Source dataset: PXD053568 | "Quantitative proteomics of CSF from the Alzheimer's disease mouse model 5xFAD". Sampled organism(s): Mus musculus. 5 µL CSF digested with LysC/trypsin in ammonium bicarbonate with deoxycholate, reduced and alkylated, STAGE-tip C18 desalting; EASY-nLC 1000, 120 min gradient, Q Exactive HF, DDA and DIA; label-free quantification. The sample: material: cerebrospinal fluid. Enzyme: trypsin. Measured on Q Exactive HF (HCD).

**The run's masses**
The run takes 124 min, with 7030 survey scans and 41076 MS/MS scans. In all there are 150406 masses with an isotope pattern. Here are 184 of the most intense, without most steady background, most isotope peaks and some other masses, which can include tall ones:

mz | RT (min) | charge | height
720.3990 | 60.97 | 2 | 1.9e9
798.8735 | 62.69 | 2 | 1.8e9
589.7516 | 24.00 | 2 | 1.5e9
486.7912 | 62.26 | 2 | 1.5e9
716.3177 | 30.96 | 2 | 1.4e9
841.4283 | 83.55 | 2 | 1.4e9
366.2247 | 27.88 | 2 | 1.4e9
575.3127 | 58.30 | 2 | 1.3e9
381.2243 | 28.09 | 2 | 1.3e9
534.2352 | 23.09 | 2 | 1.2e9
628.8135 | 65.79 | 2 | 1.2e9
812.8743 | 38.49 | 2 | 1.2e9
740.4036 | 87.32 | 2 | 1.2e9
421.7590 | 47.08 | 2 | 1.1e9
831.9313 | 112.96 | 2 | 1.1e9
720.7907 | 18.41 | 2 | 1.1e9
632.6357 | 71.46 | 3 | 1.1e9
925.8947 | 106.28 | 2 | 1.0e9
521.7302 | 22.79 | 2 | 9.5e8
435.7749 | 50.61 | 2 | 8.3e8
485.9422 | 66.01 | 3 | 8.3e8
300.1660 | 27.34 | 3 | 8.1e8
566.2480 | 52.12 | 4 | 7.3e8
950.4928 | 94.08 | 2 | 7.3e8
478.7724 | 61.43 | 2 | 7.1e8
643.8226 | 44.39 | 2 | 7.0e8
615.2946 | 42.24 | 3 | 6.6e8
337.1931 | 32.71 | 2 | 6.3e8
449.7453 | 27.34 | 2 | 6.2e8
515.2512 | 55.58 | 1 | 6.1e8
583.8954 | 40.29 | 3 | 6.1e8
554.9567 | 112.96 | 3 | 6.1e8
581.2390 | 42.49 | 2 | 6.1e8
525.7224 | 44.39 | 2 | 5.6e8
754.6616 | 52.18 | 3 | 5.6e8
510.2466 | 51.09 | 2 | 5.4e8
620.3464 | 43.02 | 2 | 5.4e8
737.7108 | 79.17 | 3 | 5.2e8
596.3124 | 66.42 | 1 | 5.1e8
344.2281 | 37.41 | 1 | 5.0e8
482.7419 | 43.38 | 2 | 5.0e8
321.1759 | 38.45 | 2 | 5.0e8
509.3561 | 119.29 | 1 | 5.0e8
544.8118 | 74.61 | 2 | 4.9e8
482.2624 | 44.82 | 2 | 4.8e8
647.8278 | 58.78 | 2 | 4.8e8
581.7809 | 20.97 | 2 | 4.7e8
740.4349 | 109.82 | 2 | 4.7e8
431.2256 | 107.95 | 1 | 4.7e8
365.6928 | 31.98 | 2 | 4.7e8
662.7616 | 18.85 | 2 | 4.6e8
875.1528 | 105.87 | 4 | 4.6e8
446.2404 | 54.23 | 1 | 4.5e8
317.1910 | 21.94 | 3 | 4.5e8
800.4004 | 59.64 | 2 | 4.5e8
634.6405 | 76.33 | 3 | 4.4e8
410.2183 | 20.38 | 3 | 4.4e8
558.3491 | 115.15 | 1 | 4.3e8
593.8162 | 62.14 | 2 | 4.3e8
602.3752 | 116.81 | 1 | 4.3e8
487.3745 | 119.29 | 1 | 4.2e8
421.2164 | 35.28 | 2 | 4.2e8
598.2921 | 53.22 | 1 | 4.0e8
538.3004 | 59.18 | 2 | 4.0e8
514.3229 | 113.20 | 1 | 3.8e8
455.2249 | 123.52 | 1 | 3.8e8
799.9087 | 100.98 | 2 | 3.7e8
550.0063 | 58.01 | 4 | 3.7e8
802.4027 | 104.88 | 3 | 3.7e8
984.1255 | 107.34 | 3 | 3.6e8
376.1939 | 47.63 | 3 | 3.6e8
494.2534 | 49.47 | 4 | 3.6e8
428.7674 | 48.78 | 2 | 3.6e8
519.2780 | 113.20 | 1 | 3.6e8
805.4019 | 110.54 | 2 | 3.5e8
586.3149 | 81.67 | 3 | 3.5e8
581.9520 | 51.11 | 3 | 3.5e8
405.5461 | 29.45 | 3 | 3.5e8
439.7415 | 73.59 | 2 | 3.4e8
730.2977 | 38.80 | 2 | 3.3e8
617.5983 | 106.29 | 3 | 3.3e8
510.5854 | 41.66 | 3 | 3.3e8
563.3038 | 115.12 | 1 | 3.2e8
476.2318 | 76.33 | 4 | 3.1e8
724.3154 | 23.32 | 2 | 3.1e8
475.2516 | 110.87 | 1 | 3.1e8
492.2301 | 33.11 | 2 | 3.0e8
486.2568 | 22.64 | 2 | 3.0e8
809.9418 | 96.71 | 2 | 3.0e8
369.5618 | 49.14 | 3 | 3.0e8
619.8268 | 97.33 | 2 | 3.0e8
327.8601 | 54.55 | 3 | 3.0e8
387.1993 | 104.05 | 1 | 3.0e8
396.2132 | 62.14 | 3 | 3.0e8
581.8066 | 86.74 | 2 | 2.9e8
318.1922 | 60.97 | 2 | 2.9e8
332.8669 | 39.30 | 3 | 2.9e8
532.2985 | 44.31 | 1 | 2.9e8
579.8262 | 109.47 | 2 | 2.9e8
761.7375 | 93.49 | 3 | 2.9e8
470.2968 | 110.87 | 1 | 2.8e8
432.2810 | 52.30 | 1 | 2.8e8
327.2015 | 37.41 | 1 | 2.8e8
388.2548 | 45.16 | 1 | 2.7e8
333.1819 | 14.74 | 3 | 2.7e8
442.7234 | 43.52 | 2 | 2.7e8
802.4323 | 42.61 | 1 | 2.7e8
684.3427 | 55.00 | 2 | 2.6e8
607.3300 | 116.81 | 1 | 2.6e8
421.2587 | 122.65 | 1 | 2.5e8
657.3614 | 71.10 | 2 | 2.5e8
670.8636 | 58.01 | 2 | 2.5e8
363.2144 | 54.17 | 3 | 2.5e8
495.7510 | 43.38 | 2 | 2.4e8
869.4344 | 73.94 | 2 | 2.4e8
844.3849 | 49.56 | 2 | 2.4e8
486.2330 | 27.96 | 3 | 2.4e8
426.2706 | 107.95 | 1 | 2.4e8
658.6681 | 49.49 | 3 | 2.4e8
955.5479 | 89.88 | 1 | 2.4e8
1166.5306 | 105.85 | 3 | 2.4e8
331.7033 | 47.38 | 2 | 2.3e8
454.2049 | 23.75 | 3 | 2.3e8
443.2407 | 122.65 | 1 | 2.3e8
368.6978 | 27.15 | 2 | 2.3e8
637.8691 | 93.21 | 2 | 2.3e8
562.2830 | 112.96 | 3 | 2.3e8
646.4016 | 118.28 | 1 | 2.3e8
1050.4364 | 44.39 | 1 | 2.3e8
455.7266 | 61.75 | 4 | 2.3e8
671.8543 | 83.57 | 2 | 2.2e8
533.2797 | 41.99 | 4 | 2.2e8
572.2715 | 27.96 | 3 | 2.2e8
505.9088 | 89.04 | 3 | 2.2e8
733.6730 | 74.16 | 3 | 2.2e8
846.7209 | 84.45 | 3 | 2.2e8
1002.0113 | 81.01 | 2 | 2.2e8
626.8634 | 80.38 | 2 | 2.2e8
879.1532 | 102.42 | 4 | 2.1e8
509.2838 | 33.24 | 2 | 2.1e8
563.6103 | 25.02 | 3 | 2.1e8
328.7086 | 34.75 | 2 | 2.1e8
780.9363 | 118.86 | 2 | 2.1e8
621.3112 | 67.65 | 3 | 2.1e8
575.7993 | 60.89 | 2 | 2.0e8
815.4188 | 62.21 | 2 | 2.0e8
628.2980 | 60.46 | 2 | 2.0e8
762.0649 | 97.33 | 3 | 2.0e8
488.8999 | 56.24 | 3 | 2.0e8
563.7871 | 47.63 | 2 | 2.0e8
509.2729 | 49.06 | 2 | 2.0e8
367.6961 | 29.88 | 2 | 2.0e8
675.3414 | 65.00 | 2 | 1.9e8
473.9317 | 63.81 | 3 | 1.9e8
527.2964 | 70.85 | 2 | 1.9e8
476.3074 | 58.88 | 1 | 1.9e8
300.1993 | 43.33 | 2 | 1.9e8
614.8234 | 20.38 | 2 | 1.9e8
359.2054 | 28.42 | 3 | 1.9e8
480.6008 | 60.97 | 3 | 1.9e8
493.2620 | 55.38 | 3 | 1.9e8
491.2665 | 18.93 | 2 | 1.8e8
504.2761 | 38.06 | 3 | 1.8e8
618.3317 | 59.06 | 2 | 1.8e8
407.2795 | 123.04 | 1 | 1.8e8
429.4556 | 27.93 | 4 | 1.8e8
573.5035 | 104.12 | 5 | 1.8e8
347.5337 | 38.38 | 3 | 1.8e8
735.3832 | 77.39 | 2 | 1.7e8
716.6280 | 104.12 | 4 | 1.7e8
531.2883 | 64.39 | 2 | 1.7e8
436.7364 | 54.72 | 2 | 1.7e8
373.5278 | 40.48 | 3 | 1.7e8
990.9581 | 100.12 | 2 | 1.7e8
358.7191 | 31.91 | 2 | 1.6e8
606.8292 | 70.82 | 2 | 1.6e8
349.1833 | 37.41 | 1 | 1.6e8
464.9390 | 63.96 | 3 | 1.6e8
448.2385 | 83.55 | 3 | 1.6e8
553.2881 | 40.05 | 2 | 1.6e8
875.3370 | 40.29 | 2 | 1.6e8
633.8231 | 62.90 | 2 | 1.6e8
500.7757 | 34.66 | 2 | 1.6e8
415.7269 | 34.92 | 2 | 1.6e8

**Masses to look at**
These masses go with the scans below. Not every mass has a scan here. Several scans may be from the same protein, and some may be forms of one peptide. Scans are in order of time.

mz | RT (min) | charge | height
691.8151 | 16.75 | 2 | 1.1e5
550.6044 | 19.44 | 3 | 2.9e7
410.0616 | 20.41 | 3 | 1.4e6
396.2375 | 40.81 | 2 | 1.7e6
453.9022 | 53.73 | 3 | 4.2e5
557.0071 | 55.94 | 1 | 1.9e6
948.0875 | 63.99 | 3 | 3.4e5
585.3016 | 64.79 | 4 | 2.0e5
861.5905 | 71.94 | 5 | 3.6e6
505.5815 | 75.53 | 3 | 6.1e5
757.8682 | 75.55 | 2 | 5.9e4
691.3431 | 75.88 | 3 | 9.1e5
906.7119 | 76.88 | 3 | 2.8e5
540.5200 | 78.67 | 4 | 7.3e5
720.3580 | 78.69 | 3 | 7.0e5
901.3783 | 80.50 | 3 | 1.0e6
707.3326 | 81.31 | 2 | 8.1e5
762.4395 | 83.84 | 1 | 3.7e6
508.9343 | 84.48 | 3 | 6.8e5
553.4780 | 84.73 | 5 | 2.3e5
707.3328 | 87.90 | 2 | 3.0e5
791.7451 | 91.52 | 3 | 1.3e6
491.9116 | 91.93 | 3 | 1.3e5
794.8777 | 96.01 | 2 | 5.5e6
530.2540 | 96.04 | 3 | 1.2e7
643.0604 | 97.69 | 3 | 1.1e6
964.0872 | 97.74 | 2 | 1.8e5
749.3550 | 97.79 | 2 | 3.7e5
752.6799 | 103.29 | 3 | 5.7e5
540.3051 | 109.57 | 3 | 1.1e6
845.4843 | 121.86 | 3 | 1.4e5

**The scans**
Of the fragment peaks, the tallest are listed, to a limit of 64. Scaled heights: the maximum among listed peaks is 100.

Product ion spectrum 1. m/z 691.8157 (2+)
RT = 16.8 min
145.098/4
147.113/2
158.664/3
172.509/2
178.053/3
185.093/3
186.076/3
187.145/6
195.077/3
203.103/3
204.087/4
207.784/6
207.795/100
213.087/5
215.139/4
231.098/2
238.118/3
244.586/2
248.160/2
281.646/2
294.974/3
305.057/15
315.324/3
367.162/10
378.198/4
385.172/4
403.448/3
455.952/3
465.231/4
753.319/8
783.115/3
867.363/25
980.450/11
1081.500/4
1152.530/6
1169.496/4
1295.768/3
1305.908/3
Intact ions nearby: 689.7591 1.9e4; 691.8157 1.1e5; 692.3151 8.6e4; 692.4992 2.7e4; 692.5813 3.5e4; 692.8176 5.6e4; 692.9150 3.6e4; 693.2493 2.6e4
Peak assignments: 147.113 (y1), 378.198 (y4), 465.231 (y5), 753.319 (y7), 867.363 (y8), 980.450 (y9), 1081.500 (y10), 1152.530 (y11), 231.098 (b2), 213.087 (b2-H2O), 385.172 (b4-H2O), 203.103 (a2)
Putative peptide: ETATLNC(cam)QSSGSK
Confidence in the match: almost certain
Next best: -
From: Cell adhesion molecule 3 (Cadm3, Q99N28)

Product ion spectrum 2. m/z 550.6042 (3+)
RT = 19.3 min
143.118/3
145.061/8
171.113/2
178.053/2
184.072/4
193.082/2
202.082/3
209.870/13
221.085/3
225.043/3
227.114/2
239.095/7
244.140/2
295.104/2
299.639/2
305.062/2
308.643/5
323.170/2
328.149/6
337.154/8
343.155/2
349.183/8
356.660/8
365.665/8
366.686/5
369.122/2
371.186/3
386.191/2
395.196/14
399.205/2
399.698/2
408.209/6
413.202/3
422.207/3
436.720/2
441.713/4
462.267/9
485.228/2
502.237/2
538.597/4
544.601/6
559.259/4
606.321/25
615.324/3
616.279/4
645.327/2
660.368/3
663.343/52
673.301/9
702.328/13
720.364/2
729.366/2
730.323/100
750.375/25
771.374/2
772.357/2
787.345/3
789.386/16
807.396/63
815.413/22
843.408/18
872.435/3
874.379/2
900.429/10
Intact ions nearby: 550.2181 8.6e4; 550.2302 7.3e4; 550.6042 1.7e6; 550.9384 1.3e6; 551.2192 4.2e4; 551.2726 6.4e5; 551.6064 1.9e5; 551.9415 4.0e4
Peak assignments: none
Putative peptide: no reliable match

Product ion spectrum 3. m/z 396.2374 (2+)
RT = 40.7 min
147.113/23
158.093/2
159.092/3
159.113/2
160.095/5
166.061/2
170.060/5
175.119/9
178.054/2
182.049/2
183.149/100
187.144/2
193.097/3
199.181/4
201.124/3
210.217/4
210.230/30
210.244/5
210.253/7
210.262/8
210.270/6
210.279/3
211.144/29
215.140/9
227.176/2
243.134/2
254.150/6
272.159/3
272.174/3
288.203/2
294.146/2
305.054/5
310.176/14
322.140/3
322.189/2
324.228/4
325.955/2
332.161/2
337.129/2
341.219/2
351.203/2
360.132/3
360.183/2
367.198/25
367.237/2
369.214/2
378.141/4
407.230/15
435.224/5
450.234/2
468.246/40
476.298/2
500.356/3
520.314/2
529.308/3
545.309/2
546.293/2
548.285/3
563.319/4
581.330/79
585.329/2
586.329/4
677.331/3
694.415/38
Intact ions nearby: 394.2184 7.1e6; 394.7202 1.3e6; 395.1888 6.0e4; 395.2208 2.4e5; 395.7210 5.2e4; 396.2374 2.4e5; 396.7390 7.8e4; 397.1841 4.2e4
Peak assignments: 147.113 (y1), 310.176 (y2), 367.198 (y3), 468.246 (y4), 581.330 (y5), 694.415 (y6), 211.144 (b2), 324.228 (b3), 450.234 (y4-H2O), 563.319 (y5-H2O), 183.149 (a2), 187.144 (IT-CO internal), 199.181 (II-CO internal), 215.140 (IT internal), 227.176 (II internal), 254.150 (ITG-H2O internal), 272.159 (ITG internal), 322.140 (TGY internal), 435.224 (ITGY internal)
Putative peptide: PIITGYK
Confidence in the match: almost certain
Next best: -
From: Cell adhesion molecule 3 (Cadm3, Q99N28)

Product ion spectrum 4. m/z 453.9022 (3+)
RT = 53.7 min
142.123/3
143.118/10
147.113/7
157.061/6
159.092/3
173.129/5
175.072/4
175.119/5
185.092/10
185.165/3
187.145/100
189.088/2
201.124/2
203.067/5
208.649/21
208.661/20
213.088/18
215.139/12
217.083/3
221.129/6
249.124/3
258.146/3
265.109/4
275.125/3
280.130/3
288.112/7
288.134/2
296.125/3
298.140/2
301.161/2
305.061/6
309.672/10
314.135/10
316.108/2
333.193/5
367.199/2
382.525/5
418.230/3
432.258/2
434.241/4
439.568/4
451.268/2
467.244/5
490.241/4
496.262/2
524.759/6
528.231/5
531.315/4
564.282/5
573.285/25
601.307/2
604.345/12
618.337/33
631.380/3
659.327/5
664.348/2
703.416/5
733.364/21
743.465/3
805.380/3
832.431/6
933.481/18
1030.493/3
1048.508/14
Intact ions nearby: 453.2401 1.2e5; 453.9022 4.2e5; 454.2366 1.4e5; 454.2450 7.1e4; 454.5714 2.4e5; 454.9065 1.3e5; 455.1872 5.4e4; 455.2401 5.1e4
Peak assignments: 147.113 (y1), 432.258 (y3), 618.337 (y4), 309.672 (y4^2+), 733.364 (y5), 832.431 (y6), 933.481 (y7), 467.244 (y7^2+), 1048.508 (y8), 524.759 (y8^2+), 573.285 (y9^2+), 382.525 (y9^3+), 215.139 (b2), 258.146 (y2-H2O), 601.307 (y4-NH3), 301.161 (y4-NH3^2+), 1030.493 (y8-H2O), 564.282 (y9-H2O^2+), 187.145 (a2), 173.129 (TV-CO internal), 185.092 (PD-CO internal), 189.088 (DT-CO internal), 201.124 (TV internal), 213.088 (PD internal), 217.083 (DT internal), 296.125 (PDT-H2O internal), 314.135 (PDT internal), 528.231 (PDTVD internal), 159.092 (W immonium)
Putative peptide: TLPDTVDWREK
Confidence in the match: almost certain
Next best: -
From: Cathepsin S (Ctss, O70370)

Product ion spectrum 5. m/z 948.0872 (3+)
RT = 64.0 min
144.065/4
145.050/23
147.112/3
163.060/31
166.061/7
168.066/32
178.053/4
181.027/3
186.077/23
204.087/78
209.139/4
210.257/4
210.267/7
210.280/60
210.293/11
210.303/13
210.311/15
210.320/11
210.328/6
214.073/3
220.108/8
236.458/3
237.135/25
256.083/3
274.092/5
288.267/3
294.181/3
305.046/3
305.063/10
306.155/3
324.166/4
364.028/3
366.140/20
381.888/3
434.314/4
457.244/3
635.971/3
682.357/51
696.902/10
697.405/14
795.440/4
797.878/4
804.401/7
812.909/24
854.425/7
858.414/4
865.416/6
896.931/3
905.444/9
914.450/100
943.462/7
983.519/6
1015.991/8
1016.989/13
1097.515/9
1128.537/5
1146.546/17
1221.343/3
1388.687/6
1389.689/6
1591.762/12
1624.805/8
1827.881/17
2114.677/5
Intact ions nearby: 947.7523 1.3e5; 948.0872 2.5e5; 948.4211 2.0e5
Peak assignments: 147.112 (y1), 294.181 (y2), 457.244 (y3), 682.357 (y5), 795.440 (y6), 983.519 (y8), 1388.687 (y12), 237.135 (b2), 324.166 (b3), 943.462 (b9), 306.155 (b3-H2O), 209.139 (a2), 144.065 (oxonium HexNAc fragment), 168.066 (oxonium HexNAc-2H2O), 186.077 (oxonium HexNAc-H2O), 204.087 (oxonium HexNAc), 366.140 (oxonium HexHexNAc), 812.909 (Y0^2+), 914.450 (Y1^2+), 1015.991 (Y2^2+), 1624.805 (Y0), 1827.881 (Y1), 1389.689 (y12 M+1)
Putative peptide: VHSGN(HexNAc2Hex5)FSTIPQYFK via the M+1 peak
Confidence in the match: highly likely
Next best: -
From: Iduronate 2-sulfatase (Ids, Q08890)

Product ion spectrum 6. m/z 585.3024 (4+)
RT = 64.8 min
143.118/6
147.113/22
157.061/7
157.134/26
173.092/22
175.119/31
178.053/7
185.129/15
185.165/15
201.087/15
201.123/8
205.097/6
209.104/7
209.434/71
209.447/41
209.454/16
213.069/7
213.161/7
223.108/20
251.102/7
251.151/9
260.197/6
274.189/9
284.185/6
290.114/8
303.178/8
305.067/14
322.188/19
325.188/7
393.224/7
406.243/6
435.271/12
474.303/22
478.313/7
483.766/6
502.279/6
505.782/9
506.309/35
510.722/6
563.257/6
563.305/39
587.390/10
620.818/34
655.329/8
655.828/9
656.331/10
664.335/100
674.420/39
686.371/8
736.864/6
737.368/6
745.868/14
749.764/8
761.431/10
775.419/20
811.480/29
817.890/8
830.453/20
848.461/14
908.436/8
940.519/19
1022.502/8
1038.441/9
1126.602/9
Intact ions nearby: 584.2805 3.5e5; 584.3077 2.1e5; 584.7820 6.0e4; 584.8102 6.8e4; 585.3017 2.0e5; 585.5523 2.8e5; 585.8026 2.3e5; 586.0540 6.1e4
Peak assignments: 175.119 (y1), 274.189 (y2), 474.303 (y4), 587.390 (y5), 674.420 (y6), 811.480 (y7), 406.243 (y7^2+), 940.519 (y8), 563.305 (y10^2+), 620.818 (y11^2+), 664.335 (y12^2+), 745.868 (y13^2+), 817.890 (y15^2+), 185.129 (b2), 435.271 (b4), 506.309 (b5), 761.431 (b8), 848.461 (b9), 655.329 (y12-H2O^2+), 655.828 (y12-NH3^2+), 736.864 (y13-H2O^2+), 908.436 (y17-NH3^2+), 830.453 (b9-H2O), 157.134 (a2), 478.313 (a5), 185.165 (LV-CO internal), 201.123 (SI internal), 209.104 (HA internal), 213.161 (LV internal), 223.108 (SY-CO internal), 251.102 (SY internal), 251.151 (LH internal), 322.188 (LHA internal), 656.331 (y12-NH3^2+ M+1), 737.368 (y13-H2O^2+ M+1)
Putative peptide: ALLHAPTGSYSDGQEHSISLVR
Confidence in the match: almost certain
Next best: -
From: Laminin subunit alpha-1 (Lama1, P19137)

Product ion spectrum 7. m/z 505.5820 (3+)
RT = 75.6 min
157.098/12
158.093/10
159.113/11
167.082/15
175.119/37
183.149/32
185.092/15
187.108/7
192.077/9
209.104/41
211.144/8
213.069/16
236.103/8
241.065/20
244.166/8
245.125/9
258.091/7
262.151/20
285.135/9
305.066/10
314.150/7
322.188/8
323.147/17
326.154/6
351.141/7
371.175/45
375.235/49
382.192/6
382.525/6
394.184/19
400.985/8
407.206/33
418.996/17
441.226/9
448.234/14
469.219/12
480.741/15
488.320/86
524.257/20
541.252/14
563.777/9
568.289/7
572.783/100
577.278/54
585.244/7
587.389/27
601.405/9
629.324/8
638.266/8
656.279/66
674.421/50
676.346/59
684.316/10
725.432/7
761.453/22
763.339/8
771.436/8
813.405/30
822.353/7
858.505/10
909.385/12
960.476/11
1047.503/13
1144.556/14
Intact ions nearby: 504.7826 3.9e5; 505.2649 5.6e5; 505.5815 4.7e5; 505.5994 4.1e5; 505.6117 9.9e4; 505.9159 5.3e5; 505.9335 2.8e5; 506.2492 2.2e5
Peak assignments: 175.119 (y1), 448.234 (y3), 577.278 (y4), 676.346 (y5), 813.405 (y6), 407.206 (y6^2+), 960.476 (y7), 480.741 (y7^2+), 1047.503 (y8), 524.257 (y8^2+), 1144.556 (y9), 572.783 (y9^2+), 382.192 (y9^3+), 629.324 (y10^2+), 258.091 (b2), 371.175 (b3), 158.093 (y1-NH3), 563.777 (y9-H2O^2+), 684.316 (b6-H2O), 469.219 (PSFH internal), 568.289 (PSFHV internal), 382.525 (y9^3+ M+1)
Putative peptide: C(cam)PIPSFHVELC(cam)R
Confidence in the match: almost certain
Next best: -
From: Iduronate 2-sulfatase (Ids, Q08890)
Probably mixed in: AHNAFDPSSVLLSR/3 at m/z 505.27, with 209.104 (b2), 262.151 (y2), 323.147 (b3), 375.235 (y3), 394.184 (b4), 488.320 (y4), 541.252 (b5), 587.389 (y5), 656.279 (b6), 674.421 (y6), 761.453 (y7), 858.505 (y8)

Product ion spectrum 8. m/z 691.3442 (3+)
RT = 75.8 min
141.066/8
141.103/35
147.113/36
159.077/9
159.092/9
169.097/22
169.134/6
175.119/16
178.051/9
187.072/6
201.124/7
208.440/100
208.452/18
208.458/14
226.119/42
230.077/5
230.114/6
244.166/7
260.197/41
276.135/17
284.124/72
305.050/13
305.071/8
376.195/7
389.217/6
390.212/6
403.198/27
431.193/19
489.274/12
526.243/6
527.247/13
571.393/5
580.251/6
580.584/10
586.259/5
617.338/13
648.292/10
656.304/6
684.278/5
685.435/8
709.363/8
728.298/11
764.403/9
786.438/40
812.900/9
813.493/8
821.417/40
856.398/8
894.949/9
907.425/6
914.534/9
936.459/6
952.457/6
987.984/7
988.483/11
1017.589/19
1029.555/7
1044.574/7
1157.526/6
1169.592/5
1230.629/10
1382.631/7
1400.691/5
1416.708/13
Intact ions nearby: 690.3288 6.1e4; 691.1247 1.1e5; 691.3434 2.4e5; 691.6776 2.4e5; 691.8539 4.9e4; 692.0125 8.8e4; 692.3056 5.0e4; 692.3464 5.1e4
Peak assignments: 147.113 (y1), 260.197 (y2), 786.438 (y7), 914.534 (y8), 1029.555 (y9), 1230.629 (y11), 1416.708 (y12), 821.417 (y14^2+), 894.949 (y15^2+), 952.457 (y16^2+), 987.984 (y17^2+), 169.097 (b2), 284.124 (b3), 431.193 (b4), 656.304 (b6), 812.900 (y14-NH3^2+), 141.103 (a2), 403.198 (a4), 159.077 (AD-CO internal), 187.072 (AD internal), 201.124 (SL internal), 226.119 (PQ internal), 230.077 (ND internal), 526.243 (PQWN internal), 527.247 (PSLND internal), 728.298 (PQWNSD internal), 159.092 (W immonium), 988.483 (y17^2+ M+1)
Putative peptide: PADFPQWNSDKPSLNDIK
Confidence in the match: almost certain
Next best: -
From: Iduronate 2-sulfatase (Ids, Q08890)

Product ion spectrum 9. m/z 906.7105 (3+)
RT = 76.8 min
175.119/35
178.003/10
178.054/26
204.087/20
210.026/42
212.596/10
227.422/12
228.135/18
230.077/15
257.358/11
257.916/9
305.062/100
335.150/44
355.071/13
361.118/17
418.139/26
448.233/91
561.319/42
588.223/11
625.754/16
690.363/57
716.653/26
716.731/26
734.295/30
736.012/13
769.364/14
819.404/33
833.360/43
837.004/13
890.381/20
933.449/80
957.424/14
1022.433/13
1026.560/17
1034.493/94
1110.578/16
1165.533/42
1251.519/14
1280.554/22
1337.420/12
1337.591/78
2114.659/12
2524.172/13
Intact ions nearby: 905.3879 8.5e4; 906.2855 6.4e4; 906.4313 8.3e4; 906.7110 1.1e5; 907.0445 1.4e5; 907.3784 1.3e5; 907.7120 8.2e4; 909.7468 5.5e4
Peak assignments: 175.119 (y1), 335.150 (y2), 448.233 (y3), 561.319 (y4), 690.363 (y5), 819.404 (y6), 933.449 (y7), 1034.493 (y8), 1165.533 (y9), 1280.554 (y10), 1337.591 (y11), 734.295 (b6), 833.360 (b7), 890.381 (b8), 625.754 (b11^2+), 588.223 (b5-H2O), 769.364 (b7-CH4SO), 957.424 (b9-CH4SO), 228.135 (QV internal), 230.077 (ND internal), 361.118 (MND internal), 418.139 (GMND internal)
Putative peptide: GM(ox)HTYQVGMNDMGDMTNEEILC(cam)R
Confidence in the match: highly likely
Next best: -
From: Cathepsin S (Ctss, O70370)

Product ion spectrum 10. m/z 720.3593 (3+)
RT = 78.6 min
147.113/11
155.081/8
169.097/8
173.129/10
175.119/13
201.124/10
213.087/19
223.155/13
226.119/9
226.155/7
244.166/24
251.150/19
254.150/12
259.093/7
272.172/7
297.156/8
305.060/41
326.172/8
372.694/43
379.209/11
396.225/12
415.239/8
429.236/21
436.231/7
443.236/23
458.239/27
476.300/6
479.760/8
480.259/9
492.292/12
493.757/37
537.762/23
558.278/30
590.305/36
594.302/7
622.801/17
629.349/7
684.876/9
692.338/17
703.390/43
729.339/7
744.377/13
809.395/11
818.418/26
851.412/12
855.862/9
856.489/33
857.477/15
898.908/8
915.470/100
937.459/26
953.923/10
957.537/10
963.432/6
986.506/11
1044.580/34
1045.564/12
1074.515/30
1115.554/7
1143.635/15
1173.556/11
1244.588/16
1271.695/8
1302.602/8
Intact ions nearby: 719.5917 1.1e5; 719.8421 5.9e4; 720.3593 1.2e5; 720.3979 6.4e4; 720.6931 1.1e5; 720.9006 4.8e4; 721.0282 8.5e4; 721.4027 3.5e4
Peak assignments: 175.119 (y1), 272.172 (y2), 443.236 (y4), 590.305 (y5), 703.390 (y6), 818.418 (y7), 915.470 (y8), 458.239 (y8^2+), 1173.556 (y10), 1302.602 (y11), 251.150 (b2), 379.209 (b3), 492.292 (b4), 629.349 (b5), 744.377 (b6), 372.694 (b6^2+), 429.236 (b7^2+), 986.506 (b8), 493.757 (b8^2+), 1115.554 (b9), 558.278 (b9^2+), 1244.588 (b10), 622.801 (b10^2+), 223.155 (a2), 213.087 (PD internal), 259.093 (EE internal), 326.172 (PDL internal)
Putative peptide: HLQLHDLEEEPDLFGNPR
Confidence in the match: almost certain
Next best: -
From: Iduronate 2-sulfatase (Ids, Q08890)

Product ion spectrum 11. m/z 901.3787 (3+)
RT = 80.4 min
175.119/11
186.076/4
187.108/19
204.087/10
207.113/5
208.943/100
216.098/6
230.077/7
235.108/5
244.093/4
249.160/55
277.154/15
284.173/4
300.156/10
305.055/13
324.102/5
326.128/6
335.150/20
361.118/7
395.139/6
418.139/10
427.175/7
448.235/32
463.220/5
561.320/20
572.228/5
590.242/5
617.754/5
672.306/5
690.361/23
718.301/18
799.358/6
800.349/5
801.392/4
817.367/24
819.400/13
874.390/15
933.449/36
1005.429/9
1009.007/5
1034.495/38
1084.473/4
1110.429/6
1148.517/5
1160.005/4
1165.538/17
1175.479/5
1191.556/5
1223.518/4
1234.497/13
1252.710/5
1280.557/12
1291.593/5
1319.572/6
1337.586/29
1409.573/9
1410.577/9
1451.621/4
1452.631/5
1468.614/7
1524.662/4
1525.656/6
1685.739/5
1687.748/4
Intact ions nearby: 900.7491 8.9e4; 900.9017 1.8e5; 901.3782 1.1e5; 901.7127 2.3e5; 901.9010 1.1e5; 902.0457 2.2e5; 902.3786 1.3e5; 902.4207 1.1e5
Against scan 9, the neutral mass is about 16.00 Da lighter. Shared peaks include scan 9's y4, y5, y6, y7, y8, y9, y10 and y11. Shifted by that mass, divided by the ion's charge: that scan's b6 to 718.301, b7 to 817.367, b8 to 874.390, b11^2+ to 617.754.
Peak assignments: 175.119 (y1), 335.150 (y2), 448.235 (y3), 561.320 (y4), 690.361 (y5), 819.400 (y6), 933.449 (y7), 1034.495 (y8), 1165.538 (y9), 1280.557 (y10), 1337.586 (y11), 1468.614 (y12), 326.128 (b3), 427.175 (b4), 590.242 (b5), 718.301 (b6), 817.367 (b7), 874.390 (b8), 1005.429 (b9), 1234.497 (b11), 617.754 (b11^2+), 801.392 (y6-H2O), 1148.517 (y9-NH3), 1319.572 (y11-H2O), 572.228 (b5-H2O), 799.358 (b7-H2O), 800.349 (b7-NH3), 1175.479 (b21-H2O^2+), 216.098 (TN internal), 230.077 (ND internal), 244.093 (NE internal), 361.118 (MND internal), 418.139 (GMND internal)
Putative peptide: GMHTYQVGMNDMGDMTNEEILC(cam)R
Confidence in the match: almost certain
Next best: -
From: Cathepsin S (Ctss, O70370)

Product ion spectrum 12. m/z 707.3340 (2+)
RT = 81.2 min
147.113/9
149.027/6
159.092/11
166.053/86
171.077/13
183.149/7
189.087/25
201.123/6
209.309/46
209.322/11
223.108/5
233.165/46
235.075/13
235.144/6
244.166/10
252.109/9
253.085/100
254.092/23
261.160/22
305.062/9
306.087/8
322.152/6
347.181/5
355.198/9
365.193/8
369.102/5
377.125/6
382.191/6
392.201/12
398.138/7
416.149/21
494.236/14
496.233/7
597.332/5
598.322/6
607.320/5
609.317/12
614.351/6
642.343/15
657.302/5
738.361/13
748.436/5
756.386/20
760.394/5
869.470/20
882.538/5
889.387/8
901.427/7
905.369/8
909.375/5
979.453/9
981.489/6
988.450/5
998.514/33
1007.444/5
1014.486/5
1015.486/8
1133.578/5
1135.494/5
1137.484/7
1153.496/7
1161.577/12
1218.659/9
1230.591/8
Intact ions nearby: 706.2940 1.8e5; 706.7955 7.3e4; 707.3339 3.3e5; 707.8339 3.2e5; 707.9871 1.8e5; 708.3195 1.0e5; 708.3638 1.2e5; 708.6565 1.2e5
Peak assignments: 166.053 (y1), 253.085 (y2), 416.149 (y3), 909.375 (y7), 1153.496 (y9), 261.160 (b2), 392.201 (b3), 642.343 (b5), 756.386 (b6), 869.470 (b7), 998.514 (b8), 1161.577 (b9), 189.087 (y2-CH4SO), 235.075 (y2-H2O), 398.138 (y3-H2O), 1135.494 (y9-H2O), 981.489 (b8-NH3), 1230.591 (b10-H2O), 233.165 (a2), 614.351 (a5), 1133.578 (a9), 252.109 (HN internal), 365.193 (IHN internal), 382.191 (MIH internal), 494.236 (HNLE internal), 496.233 (MIHN internal)
Putative peptide: FIMIHNLEYSM(ox)
Confidence in the match: almost certain
Next best: -
From: Cathepsin S (Ctss, O70370)

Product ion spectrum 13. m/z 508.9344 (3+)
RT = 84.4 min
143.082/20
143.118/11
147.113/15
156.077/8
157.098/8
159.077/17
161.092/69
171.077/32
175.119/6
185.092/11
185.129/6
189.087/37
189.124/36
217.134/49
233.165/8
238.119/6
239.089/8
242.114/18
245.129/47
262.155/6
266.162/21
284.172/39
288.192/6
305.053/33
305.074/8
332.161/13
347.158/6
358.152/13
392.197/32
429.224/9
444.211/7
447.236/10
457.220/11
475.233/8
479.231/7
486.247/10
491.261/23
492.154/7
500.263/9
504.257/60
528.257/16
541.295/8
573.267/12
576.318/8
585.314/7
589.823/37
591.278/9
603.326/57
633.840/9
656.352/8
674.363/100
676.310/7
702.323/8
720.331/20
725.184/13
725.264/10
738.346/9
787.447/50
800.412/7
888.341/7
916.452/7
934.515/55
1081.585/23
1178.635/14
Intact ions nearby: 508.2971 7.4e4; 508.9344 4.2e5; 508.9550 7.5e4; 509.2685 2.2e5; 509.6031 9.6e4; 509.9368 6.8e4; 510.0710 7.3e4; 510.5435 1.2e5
Peak assignments: 147.113 (y1), 284.172 (y2), 447.236 (y3), 504.257 (y4), 603.326 (y5), 674.363 (y6), 787.447 (y7), 934.515 (y8), 1081.585 (y9), 541.295 (y9^2+), 1178.635 (y10), 589.823 (y10^2+), 189.087 (b2), 347.158 (b4), 444.211 (b5), 591.278 (b6), 738.346 (b7), 266.162 (y2-H2O), 429.224 (y3-H2O), 486.247 (y4-H2O), 171.077 (b2-H2O), 242.114 (b3-H2O), 573.267 (b6-H2O), 720.331 (b7-H2O), 161.092 (a2), 157.098 (VG internal), 159.077 (SA internal), 185.092 (SP internal), 185.129 (LA internal), 217.134 (PF-CO internal), 245.129 (PF internal), 332.161 (SPF internal), 358.152 (GYH internal), 392.197 (PFF internal), 457.220 (VGYH internal), 479.231 (SPFF internal), 576.318 (PFFLA internal)
Putative peptide: TSASPFFLAVGYHK
Confidence in the match: almost certain
Next best: -
From: Iduronate 2-sulfatase (Ids, Q08890)

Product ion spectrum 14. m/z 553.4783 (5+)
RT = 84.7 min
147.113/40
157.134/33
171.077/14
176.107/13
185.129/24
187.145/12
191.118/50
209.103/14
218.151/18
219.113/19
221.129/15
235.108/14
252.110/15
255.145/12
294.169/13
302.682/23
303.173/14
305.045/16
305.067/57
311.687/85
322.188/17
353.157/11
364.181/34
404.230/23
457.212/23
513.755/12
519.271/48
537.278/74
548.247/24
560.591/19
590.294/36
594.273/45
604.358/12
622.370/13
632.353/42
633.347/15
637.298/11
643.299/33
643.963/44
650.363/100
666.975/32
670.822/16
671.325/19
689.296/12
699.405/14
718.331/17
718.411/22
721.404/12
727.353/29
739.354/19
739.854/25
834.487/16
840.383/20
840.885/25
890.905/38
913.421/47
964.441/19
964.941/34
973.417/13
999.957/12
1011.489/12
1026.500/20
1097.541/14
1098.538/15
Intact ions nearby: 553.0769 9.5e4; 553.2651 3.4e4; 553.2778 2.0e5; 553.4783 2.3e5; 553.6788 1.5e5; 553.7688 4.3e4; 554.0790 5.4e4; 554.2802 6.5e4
Peak assignments: 147.113 (y1), 218.151 (y2), 404.230 (y3), 590.294 (y5), 727.353 (y6), 364.181 (y6^2+), 913.421 (y8), 457.212 (y8^2+), 1026.500 (y9), 513.755 (y9^2+), 1097.541 (y10), 670.822 (y12^2+), 739.354 (y13^2+), 840.383 (y15^2+), 560.591 (y15^3+), 890.905 (y16^2+), 594.273 (y16^3+), 964.441 (y17^2+), 643.299 (y17^3+), 999.957 (y18^2+), 666.975 (y18^3+), 185.129 (b2), 322.188 (b3), 537.278 (b5), 650.363 (b6), 834.487 (b8), 519.271 (b5-H2O), 632.353 (b6-H2O), 157.134 (a2), 622.370 (a6), 191.118 (AF-CO internal), 209.103 (AH internal), 219.113 (AF internal), 252.110 (HN internal), 353.157 (HNT internal), 671.325 (y12^2+ M+1), 739.854 (y13^2+ M+1), 840.885 (y15^2+ M+1), 964.941 (y17^2+ M+1), 1098.538 (y10 M+1)
Putative peptide: LAHNTIIAFTSDHGWALGEHGEWAK via the M+2 peak
Confidence in the match: almost certain
Next best: -
From: Iduronate 2-sulfatase (Ids, Q08890)

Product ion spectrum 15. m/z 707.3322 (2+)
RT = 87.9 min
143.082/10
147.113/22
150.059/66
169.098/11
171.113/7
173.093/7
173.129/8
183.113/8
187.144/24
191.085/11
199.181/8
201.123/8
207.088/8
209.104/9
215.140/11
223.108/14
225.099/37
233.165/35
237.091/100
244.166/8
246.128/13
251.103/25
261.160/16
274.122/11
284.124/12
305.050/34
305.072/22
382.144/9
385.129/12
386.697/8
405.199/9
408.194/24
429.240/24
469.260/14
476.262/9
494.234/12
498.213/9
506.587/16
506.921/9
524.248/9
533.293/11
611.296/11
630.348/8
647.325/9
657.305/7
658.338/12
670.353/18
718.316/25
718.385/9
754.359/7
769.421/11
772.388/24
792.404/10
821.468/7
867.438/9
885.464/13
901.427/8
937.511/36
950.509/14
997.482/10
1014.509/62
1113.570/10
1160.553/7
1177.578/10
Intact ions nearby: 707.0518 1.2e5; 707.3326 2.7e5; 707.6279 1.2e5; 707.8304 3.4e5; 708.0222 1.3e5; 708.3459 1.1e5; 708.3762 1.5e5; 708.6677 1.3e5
Peak assignments: 150.059 (y1), 237.091 (y2), 261.160 (b2), 408.194 (b3), 658.338 (b5), 772.388 (b6), 386.697 (b6^2+), 885.464 (b7), 1014.509 (b8), 1177.578 (b9), 382.144 (y3-H2O), 754.359 (b6-H2O), 821.468 (b7-CH4SO), 950.509 (b8-CH4SO), 997.482 (b8-NH3), 1113.570 (b9-CH4SO), 1160.553 (b9-NH3), 233.165 (a2), 630.348 (a5), 494.234 (HNLE internal)
Putative peptide: FIM(ox)IHNLEYSM
Confidence in the match: almost certain
Next best: -
From: Cathepsin S (Ctss, O70370)

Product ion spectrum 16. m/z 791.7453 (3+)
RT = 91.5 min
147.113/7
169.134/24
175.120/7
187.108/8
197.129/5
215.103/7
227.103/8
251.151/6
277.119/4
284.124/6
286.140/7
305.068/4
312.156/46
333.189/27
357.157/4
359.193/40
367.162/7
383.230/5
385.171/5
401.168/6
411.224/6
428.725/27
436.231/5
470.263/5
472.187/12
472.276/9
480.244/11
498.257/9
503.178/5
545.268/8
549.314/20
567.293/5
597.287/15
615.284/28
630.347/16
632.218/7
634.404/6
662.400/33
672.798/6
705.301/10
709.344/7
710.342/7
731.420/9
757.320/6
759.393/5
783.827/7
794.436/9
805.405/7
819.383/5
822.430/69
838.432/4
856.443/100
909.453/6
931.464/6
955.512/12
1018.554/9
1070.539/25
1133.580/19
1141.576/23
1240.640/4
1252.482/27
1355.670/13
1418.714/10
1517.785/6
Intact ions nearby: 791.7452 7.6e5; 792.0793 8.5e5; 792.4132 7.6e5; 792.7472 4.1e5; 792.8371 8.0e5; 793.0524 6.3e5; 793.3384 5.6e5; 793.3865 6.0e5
Peak assignments: 147.113 (y1), 359.193 (y3), 472.276 (y4), 630.347 (y6), 759.393 (y7), 856.443 (y8), 428.725 (y8^2+), 955.512 (y9), 1070.539 (y10), 1141.576 (y11), 1240.640 (y12), 1355.670 (y13), 251.151 (b2), 436.231 (b4), 549.314 (b5), 662.400 (b6), 822.430 (b7), 1018.554 (b9), 1133.580 (b10), 567.293 (b10^2+), 1418.714 (b13), 1517.785 (b14), 838.432 (y8-H2O), 805.405 (b7-NH3), 634.404 (a6), 794.436 (a7), 169.134 (PV-CO internal), 187.108 (VD-CO internal), 197.129 (PV internal), 215.103 (VD internal), 227.103 (PE internal), 284.124 (PEG internal), 286.140 (DVA internal), 312.156 (PVD internal), 357.157 (C(cam)PV internal), 385.171 (PEGT internal), 401.168 (DVAD internal), 411.224 (PVDV internal), 472.187 (C(cam)PVD internal), 498.257 (PEGTL internal), 597.287 (PVDVAD internal)
Putative peptide: LHANLLC(cam)PVDVADVPEGTLPDK
Confidence in the match: almost certain
Next best: -
From: Iduronate 2-sulfatase (Ids, Q08890)

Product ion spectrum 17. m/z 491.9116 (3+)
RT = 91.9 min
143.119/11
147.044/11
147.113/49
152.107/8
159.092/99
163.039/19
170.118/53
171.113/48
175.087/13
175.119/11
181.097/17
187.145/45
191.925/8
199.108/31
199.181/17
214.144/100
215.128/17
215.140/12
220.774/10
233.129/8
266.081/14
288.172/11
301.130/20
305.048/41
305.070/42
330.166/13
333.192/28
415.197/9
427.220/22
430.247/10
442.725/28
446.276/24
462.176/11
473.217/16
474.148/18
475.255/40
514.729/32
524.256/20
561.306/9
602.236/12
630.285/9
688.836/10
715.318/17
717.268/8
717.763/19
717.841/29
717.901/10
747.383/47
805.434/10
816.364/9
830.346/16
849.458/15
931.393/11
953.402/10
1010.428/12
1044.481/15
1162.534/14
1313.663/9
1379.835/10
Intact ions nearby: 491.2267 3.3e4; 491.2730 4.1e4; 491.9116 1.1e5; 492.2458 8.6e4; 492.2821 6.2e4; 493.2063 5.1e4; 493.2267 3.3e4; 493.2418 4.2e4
Peak assignments: 147.113 (y1), 333.192 (y2), 446.276 (y3), 561.306 (y4), 747.383 (y5), 442.725 (y6^2+), 524.256 (y7^2+), 1162.534 (y8), 688.836 (y10^2+), 199.108 (b2), 427.220 (b4), 514.729 (b8^2+), 215.128 (y3-NH3^2+), 181.097 (b2-H2O), 1010.428 (b8-H2O), 171.113 (a2), 330.166 (TLD internal), 415.197 (WDL internal), 602.236 (DYHW internal), 159.092 (W immonium)
Putative peptide: PTLDYHWDLWK
Confidence in the match: almost certain
Next best: -
From: Cathepsin S (Ctss, O70370)

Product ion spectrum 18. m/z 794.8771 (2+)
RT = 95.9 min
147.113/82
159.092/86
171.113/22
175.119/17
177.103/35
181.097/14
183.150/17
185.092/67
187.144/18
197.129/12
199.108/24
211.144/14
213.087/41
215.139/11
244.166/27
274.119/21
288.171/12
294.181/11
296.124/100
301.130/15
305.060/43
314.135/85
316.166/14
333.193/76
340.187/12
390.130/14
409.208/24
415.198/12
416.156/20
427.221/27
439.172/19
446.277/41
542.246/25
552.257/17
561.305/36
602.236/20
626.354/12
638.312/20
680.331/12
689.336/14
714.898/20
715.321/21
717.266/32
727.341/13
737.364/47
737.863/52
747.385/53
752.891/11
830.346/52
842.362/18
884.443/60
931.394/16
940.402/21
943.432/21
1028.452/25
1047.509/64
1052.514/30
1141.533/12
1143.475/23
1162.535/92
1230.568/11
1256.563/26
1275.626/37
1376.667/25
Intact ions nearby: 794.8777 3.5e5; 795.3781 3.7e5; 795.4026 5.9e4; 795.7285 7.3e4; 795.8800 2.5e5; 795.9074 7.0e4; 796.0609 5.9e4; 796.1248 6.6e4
Compared with scan 17, this peptide measures about 115.03 Da heavier. The peaks in common include scan 17's y1, y2, y3, y4, y5 and y8. Moved by the same mass: scan 17's b2 to 314.135 (b3 here), b4 to 542.246 (b5 here).
Peak assignments: 147.113 (y1), 333.193 (y2), 446.277 (y3), 561.305 (y4), 747.385 (y5), 884.443 (y6), 1047.509 (y7), 1162.535 (y8), 1275.626 (y9), 638.312 (y9^2+), 1376.667 (y10), 737.364 (y11^2+), 213.087 (b2), 314.135 (b3), 427.221 (b4), 542.246 (b5), 842.362 (b7), 1028.452 (b8), 1143.475 (b9), 1256.563 (b10), 316.166 (y2-NH3), 296.124 (b3-H2O), 409.208 (b4-H2O), 185.092 (a2), 171.113 (PT-CO internal), 181.097 (PT-H2O internal), 187.144 (TL-CO internal), 197.129 (TL-H2O internal), 199.108 (PT internal), 215.139 (TL internal), 301.130 (YH internal), 415.198 (WDL internal), 416.156 (DYH internal), 439.172 (HWD internal), 552.257 (HWDL internal), 602.236 (DYHW internal), 727.341 (PTLDYH internal), 159.092 (W immonium), 737.863 (y11^2+ M+1)
Putative peptide: DPTLDYHWDLWK
Confidence in the match: almost certain
Next best: -
From: Cathepsin S (Ctss, O70370)

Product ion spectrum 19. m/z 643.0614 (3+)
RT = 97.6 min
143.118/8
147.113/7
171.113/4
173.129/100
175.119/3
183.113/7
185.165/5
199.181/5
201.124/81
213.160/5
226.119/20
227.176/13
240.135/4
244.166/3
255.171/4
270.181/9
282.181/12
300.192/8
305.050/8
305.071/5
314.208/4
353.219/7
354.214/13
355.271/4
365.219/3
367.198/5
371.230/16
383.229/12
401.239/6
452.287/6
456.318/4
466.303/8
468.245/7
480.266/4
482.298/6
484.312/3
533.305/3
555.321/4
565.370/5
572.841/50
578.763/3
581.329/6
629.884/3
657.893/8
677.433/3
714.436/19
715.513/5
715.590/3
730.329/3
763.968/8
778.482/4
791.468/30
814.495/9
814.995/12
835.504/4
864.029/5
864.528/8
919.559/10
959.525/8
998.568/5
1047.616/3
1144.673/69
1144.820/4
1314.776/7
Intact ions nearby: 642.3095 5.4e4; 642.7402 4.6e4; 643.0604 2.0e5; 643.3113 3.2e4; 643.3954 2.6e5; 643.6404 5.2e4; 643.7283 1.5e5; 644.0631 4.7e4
Compared with scan 3, this peptide measures about 1135.70 Da heavier. Shared peaks include that scan's y1, y3, y4 and y5.
Peak assignments: 147.113 (y1), 367.198 (y3), 468.245 (y4), 581.329 (y5), 791.468 (y7), 919.559 (y8), 1047.616 (y9), 1144.673 (y10), 572.841 (y10^2+), 1314.776 (y12), 657.893 (y12^2+), 714.436 (y13^2+), 763.968 (y14^2+), 814.495 (y15^2+), 864.029 (y16^2+), 201.124 (b2), 300.192 (b3), 401.239 (b4), 183.113 (b2-H2O), 282.181 (b3-H2O), 383.229 (b4-H2O), 482.298 (b5-H2O), 173.129 (a2), 143.118 (LG-CO internal), 171.113 (LG internal), 185.165 (LV-CO internal), 199.181 (II-CO internal), 213.160 (LV internal), 226.119 (PQ internal), 227.176 (II internal), 270.181 (VLG internal), 314.208 (LVT internal), 354.214 (PQK internal), 371.230 (TVLG internal), 677.433 (PQKPII internal), 814.995 (y15^2+ M+1), 864.528 (y16^2+ M+1)
Putative peptide: SLVTVLGIPQKPIITGYK
Confidence in the match: almost certain
Next best: -
From: Cell adhesion molecule 3 (Cadm3, Q99N28)

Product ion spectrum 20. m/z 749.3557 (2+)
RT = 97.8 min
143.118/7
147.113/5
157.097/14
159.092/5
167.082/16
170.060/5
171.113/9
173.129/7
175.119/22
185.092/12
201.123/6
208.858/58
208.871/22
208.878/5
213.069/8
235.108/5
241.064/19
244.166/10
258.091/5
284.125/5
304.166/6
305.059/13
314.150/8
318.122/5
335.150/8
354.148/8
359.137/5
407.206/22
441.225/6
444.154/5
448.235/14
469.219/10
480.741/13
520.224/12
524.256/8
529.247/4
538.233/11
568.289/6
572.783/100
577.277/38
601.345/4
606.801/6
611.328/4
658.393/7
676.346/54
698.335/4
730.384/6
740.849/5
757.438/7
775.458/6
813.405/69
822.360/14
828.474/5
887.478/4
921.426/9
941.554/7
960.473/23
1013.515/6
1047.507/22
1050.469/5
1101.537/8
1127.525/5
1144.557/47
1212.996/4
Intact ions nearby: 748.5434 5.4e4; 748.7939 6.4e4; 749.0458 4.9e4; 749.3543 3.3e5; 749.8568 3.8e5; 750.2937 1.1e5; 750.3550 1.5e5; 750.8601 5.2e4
Compared with scan 7, this peptide measures about 17.03 Da lighter. Shared peaks include scan 7's y6, y6^2+, y7, y7^2+, y8, y8^2+, y9 and y9^2+. Moved by the same mass: that scan's b2 to 241.064, b3 to 354.148.
Peak assignments: 175.119 (y1), 335.150 (y2), 448.235 (y3), 577.277 (y4), 676.346 (y5), 813.405 (y6), 407.206 (y6^2+), 960.473 (y7), 480.741 (y7^2+), 1047.507 (y8), 524.256 (y8^2+), 1144.557 (y9), 572.783 (y9^2+), 241.064 (b2), 354.148 (b3), 538.233 (b5), 822.360 (b7), 921.426 (b8), 1050.469 (b9), 318.122 (y2-NH3), 1127.525 (y9-NH3), 520.224 (b5-H2O), 213.069 (a2), 157.097 (PS-CO internal), 167.082 (PS-H2O internal), 185.092 (PS internal), 235.108 (SF internal), 469.219 (PSFH internal), 568.289 (PSFHV internal)
Putative peptide: C(pyrocam)PIPSFHVELC(cam)R
Confidence in the match: more likely than not
Next best: -
From: Iduronate 2-sulfatase (Ids, Q08890), if the peptide is right

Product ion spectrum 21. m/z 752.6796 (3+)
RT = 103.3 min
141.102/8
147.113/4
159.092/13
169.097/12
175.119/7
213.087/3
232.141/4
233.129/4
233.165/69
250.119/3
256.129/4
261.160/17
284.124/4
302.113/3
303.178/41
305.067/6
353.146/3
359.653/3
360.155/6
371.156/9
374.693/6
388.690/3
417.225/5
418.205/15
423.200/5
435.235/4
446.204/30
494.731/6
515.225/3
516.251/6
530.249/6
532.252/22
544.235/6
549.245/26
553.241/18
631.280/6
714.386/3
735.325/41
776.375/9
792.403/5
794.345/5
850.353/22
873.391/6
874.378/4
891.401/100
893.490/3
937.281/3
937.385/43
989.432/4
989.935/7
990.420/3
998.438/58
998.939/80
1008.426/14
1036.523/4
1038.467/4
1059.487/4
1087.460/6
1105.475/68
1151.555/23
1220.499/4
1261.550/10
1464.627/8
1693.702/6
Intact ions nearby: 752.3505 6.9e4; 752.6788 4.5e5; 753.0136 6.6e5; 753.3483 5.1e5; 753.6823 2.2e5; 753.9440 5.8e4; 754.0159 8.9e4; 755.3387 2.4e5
Peak assignments: 175.119 (y1), 232.141 (y2), 303.178 (y3), 418.205 (y4), 549.245 (y5), 735.325 (y6), 850.353 (y7), 937.385 (y8), 1008.426 (y9), 1105.475 (y10), 553.241 (y10^2+), 1220.499 (y11), 1464.627 (y13), 998.438 (y17^2+), 261.160 (b2), 792.403 (b6), 1036.523 (b8), 1151.555 (b9), 359.653 (y6-NH3^2+), 990.420 (y9-H2O), 1087.460 (y10-H2O), 544.235 (y10-H2O^2+), 989.432 (y17-H2O^2+), 233.165 (a2), 141.102 (PA-CO internal), 169.097 (PA internal), 213.087 (DP internal), 256.129 (PAS internal), 284.124 (DPA internal), 302.113 (DW internal), 360.155 (DPF internal), 371.156 (DPAS internal), 417.225 (PYR internal), 532.252 (PYRD internal), 776.375 (PYRDPF internal), 159.092 (W immonium), 989.935 (y17-H2O^2+ M+1), 998.939 (y17^2+ M+1)
Putative peptide: LFPYRDPFDPASDWMDAGR
Confidence in the match: almost certain
Next best: -
From: Iduronate 2-sulfatase (Ids, Q08890)

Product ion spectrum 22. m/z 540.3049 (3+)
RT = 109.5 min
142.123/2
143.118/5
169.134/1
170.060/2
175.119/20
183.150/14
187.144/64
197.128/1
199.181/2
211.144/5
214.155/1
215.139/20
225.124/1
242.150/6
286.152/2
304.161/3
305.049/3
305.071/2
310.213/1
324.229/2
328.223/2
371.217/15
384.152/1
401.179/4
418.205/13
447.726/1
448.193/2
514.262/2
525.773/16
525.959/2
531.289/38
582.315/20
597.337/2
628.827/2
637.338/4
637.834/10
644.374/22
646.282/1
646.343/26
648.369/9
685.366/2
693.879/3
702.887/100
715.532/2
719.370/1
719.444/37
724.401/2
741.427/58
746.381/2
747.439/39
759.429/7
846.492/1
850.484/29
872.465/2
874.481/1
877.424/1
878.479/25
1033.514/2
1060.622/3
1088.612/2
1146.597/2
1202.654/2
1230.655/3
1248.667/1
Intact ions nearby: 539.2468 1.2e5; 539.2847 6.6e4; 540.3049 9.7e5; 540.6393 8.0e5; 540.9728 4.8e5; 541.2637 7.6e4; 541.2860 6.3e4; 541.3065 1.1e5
Peak assignments: 225.124 (y4^2+), 747.439 (y7), 878.479 (y8), 1088.612 (y10), 759.429 (y14^2+), 531.289 (b5), 644.374 (b6), 741.427 (b7), 371.217 (b7^2+), 872.465 (b8), 514.262 (b5-NH3), 724.401 (b7-NH3)
Putative peptide: TTATRIPMGLKSNTK
Confidence in the match: about even
Next best: -
From: Spi-1 proto-oncogene (Spi1, A0AAA9WUS1), if the peptide is right

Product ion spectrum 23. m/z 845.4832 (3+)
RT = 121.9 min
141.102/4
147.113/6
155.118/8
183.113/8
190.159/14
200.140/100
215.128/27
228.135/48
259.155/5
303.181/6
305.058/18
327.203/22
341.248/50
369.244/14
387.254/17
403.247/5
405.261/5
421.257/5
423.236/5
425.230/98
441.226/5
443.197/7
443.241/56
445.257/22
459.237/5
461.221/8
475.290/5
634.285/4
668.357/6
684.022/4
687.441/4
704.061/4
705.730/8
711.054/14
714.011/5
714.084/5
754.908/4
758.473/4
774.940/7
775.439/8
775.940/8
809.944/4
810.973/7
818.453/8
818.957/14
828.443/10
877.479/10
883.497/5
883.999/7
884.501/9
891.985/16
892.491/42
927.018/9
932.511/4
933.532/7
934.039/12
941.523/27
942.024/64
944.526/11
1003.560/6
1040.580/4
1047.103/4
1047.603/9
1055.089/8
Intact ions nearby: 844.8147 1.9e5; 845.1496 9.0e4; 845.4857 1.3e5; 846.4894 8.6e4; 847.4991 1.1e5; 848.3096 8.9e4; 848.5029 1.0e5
Peak assignments: none
Putative peptide: none found

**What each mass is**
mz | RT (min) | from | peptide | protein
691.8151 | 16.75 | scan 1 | ETATLNC(cam)QSSGSK | Cadm3
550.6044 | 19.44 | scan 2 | unknown | -
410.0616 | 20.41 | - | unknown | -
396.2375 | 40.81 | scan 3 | PIITGYK | Cadm3
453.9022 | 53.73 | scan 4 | TLPDTVDWREK | Ctss
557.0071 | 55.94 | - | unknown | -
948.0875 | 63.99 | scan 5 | VHSGN(HexNAc2Hex5)FSTIPQYFK via the M+1 peak | Ids
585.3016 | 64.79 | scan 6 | ALLHAPTGSYSDGQEHSISLVR | Lama1
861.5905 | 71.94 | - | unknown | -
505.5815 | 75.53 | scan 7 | C(cam)PIPSFHVELC(cam)R | Ids
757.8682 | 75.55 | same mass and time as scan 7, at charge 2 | C(cam)PIPSFHVELC(cam)R | Ids
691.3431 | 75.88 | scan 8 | PADFPQWNSDKPSLNDIK | Ids
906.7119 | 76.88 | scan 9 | GM(ox)HTYQVGMNDMGDMTNEEILC(cam)R | Ctss
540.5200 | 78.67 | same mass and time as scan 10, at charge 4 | HLQLHDLEEEPDLFGNPR | Ids
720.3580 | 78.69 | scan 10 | HLQLHDLEEEPDLFGNPR | Ids
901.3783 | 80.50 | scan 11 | GMHTYQVGMNDMGDMTNEEILC(cam)R | Ctss
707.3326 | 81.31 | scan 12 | FIMIHNLEYSM(ox) | Ctss
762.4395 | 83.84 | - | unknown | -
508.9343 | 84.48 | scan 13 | TSASPFFLAVGYHK | Ids
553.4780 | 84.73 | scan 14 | LAHNTIIAFTSDHGWALGEHGEWAK via the M+2 peak | Ids
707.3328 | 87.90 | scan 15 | FIM(ox)IHNLEYSM | Ctss
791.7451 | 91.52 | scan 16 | LHANLLC(cam)PVDVADVPEGTLPDK | Ids
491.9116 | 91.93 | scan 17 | PTLDYHWDLWK | Ctss
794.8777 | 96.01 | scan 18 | DPTLDYHWDLWK | Ctss
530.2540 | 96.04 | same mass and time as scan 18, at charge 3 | DPTLDYHWDLWK | Ctss
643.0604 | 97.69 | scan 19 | SLVTVLGIPQKPIITGYK | Cadm3
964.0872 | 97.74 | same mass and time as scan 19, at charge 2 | SLVTVLGIPQKPIITGYK | Cadm3
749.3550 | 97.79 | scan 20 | C(pyrocam)PIPSFHVELC(cam)R (uncertain) | Ids, if the peptide is right
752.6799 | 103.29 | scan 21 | LFPYRDPFDPASDWMDAGR | Ids
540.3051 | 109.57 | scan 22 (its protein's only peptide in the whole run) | TTATRIPMGLKSNTK (uncertain) | Spi1, if the peptide is right (rests on one peptide)
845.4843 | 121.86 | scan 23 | unknown | -

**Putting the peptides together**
- Scans 1, 3 and 19: 3 peptides of Cell adhesion molecule 3 (Cadm3, Q99N28). These scans cover residues 120-137 and 144-156 of its 396 residues.
- Scans 4, 9, 11, 12, 15, 17 and 18: 5 peptides of Cathepsin S (Ctss, O70370). These scans cover residues 29-40, 66-99 and 122-132 of its 340 residues.
- Scans 5, 7, 8, 10, 13, 14, 16 and 21: 8 peptides of Iduronate 2-sulfatase (Ids, Q08890). These scans cover residues 113-126, 180-201, 216-229, 325-349, 379-397, 424-435, 443-460 and 471-488 of its 552 residues. Scan 20 may belong here too.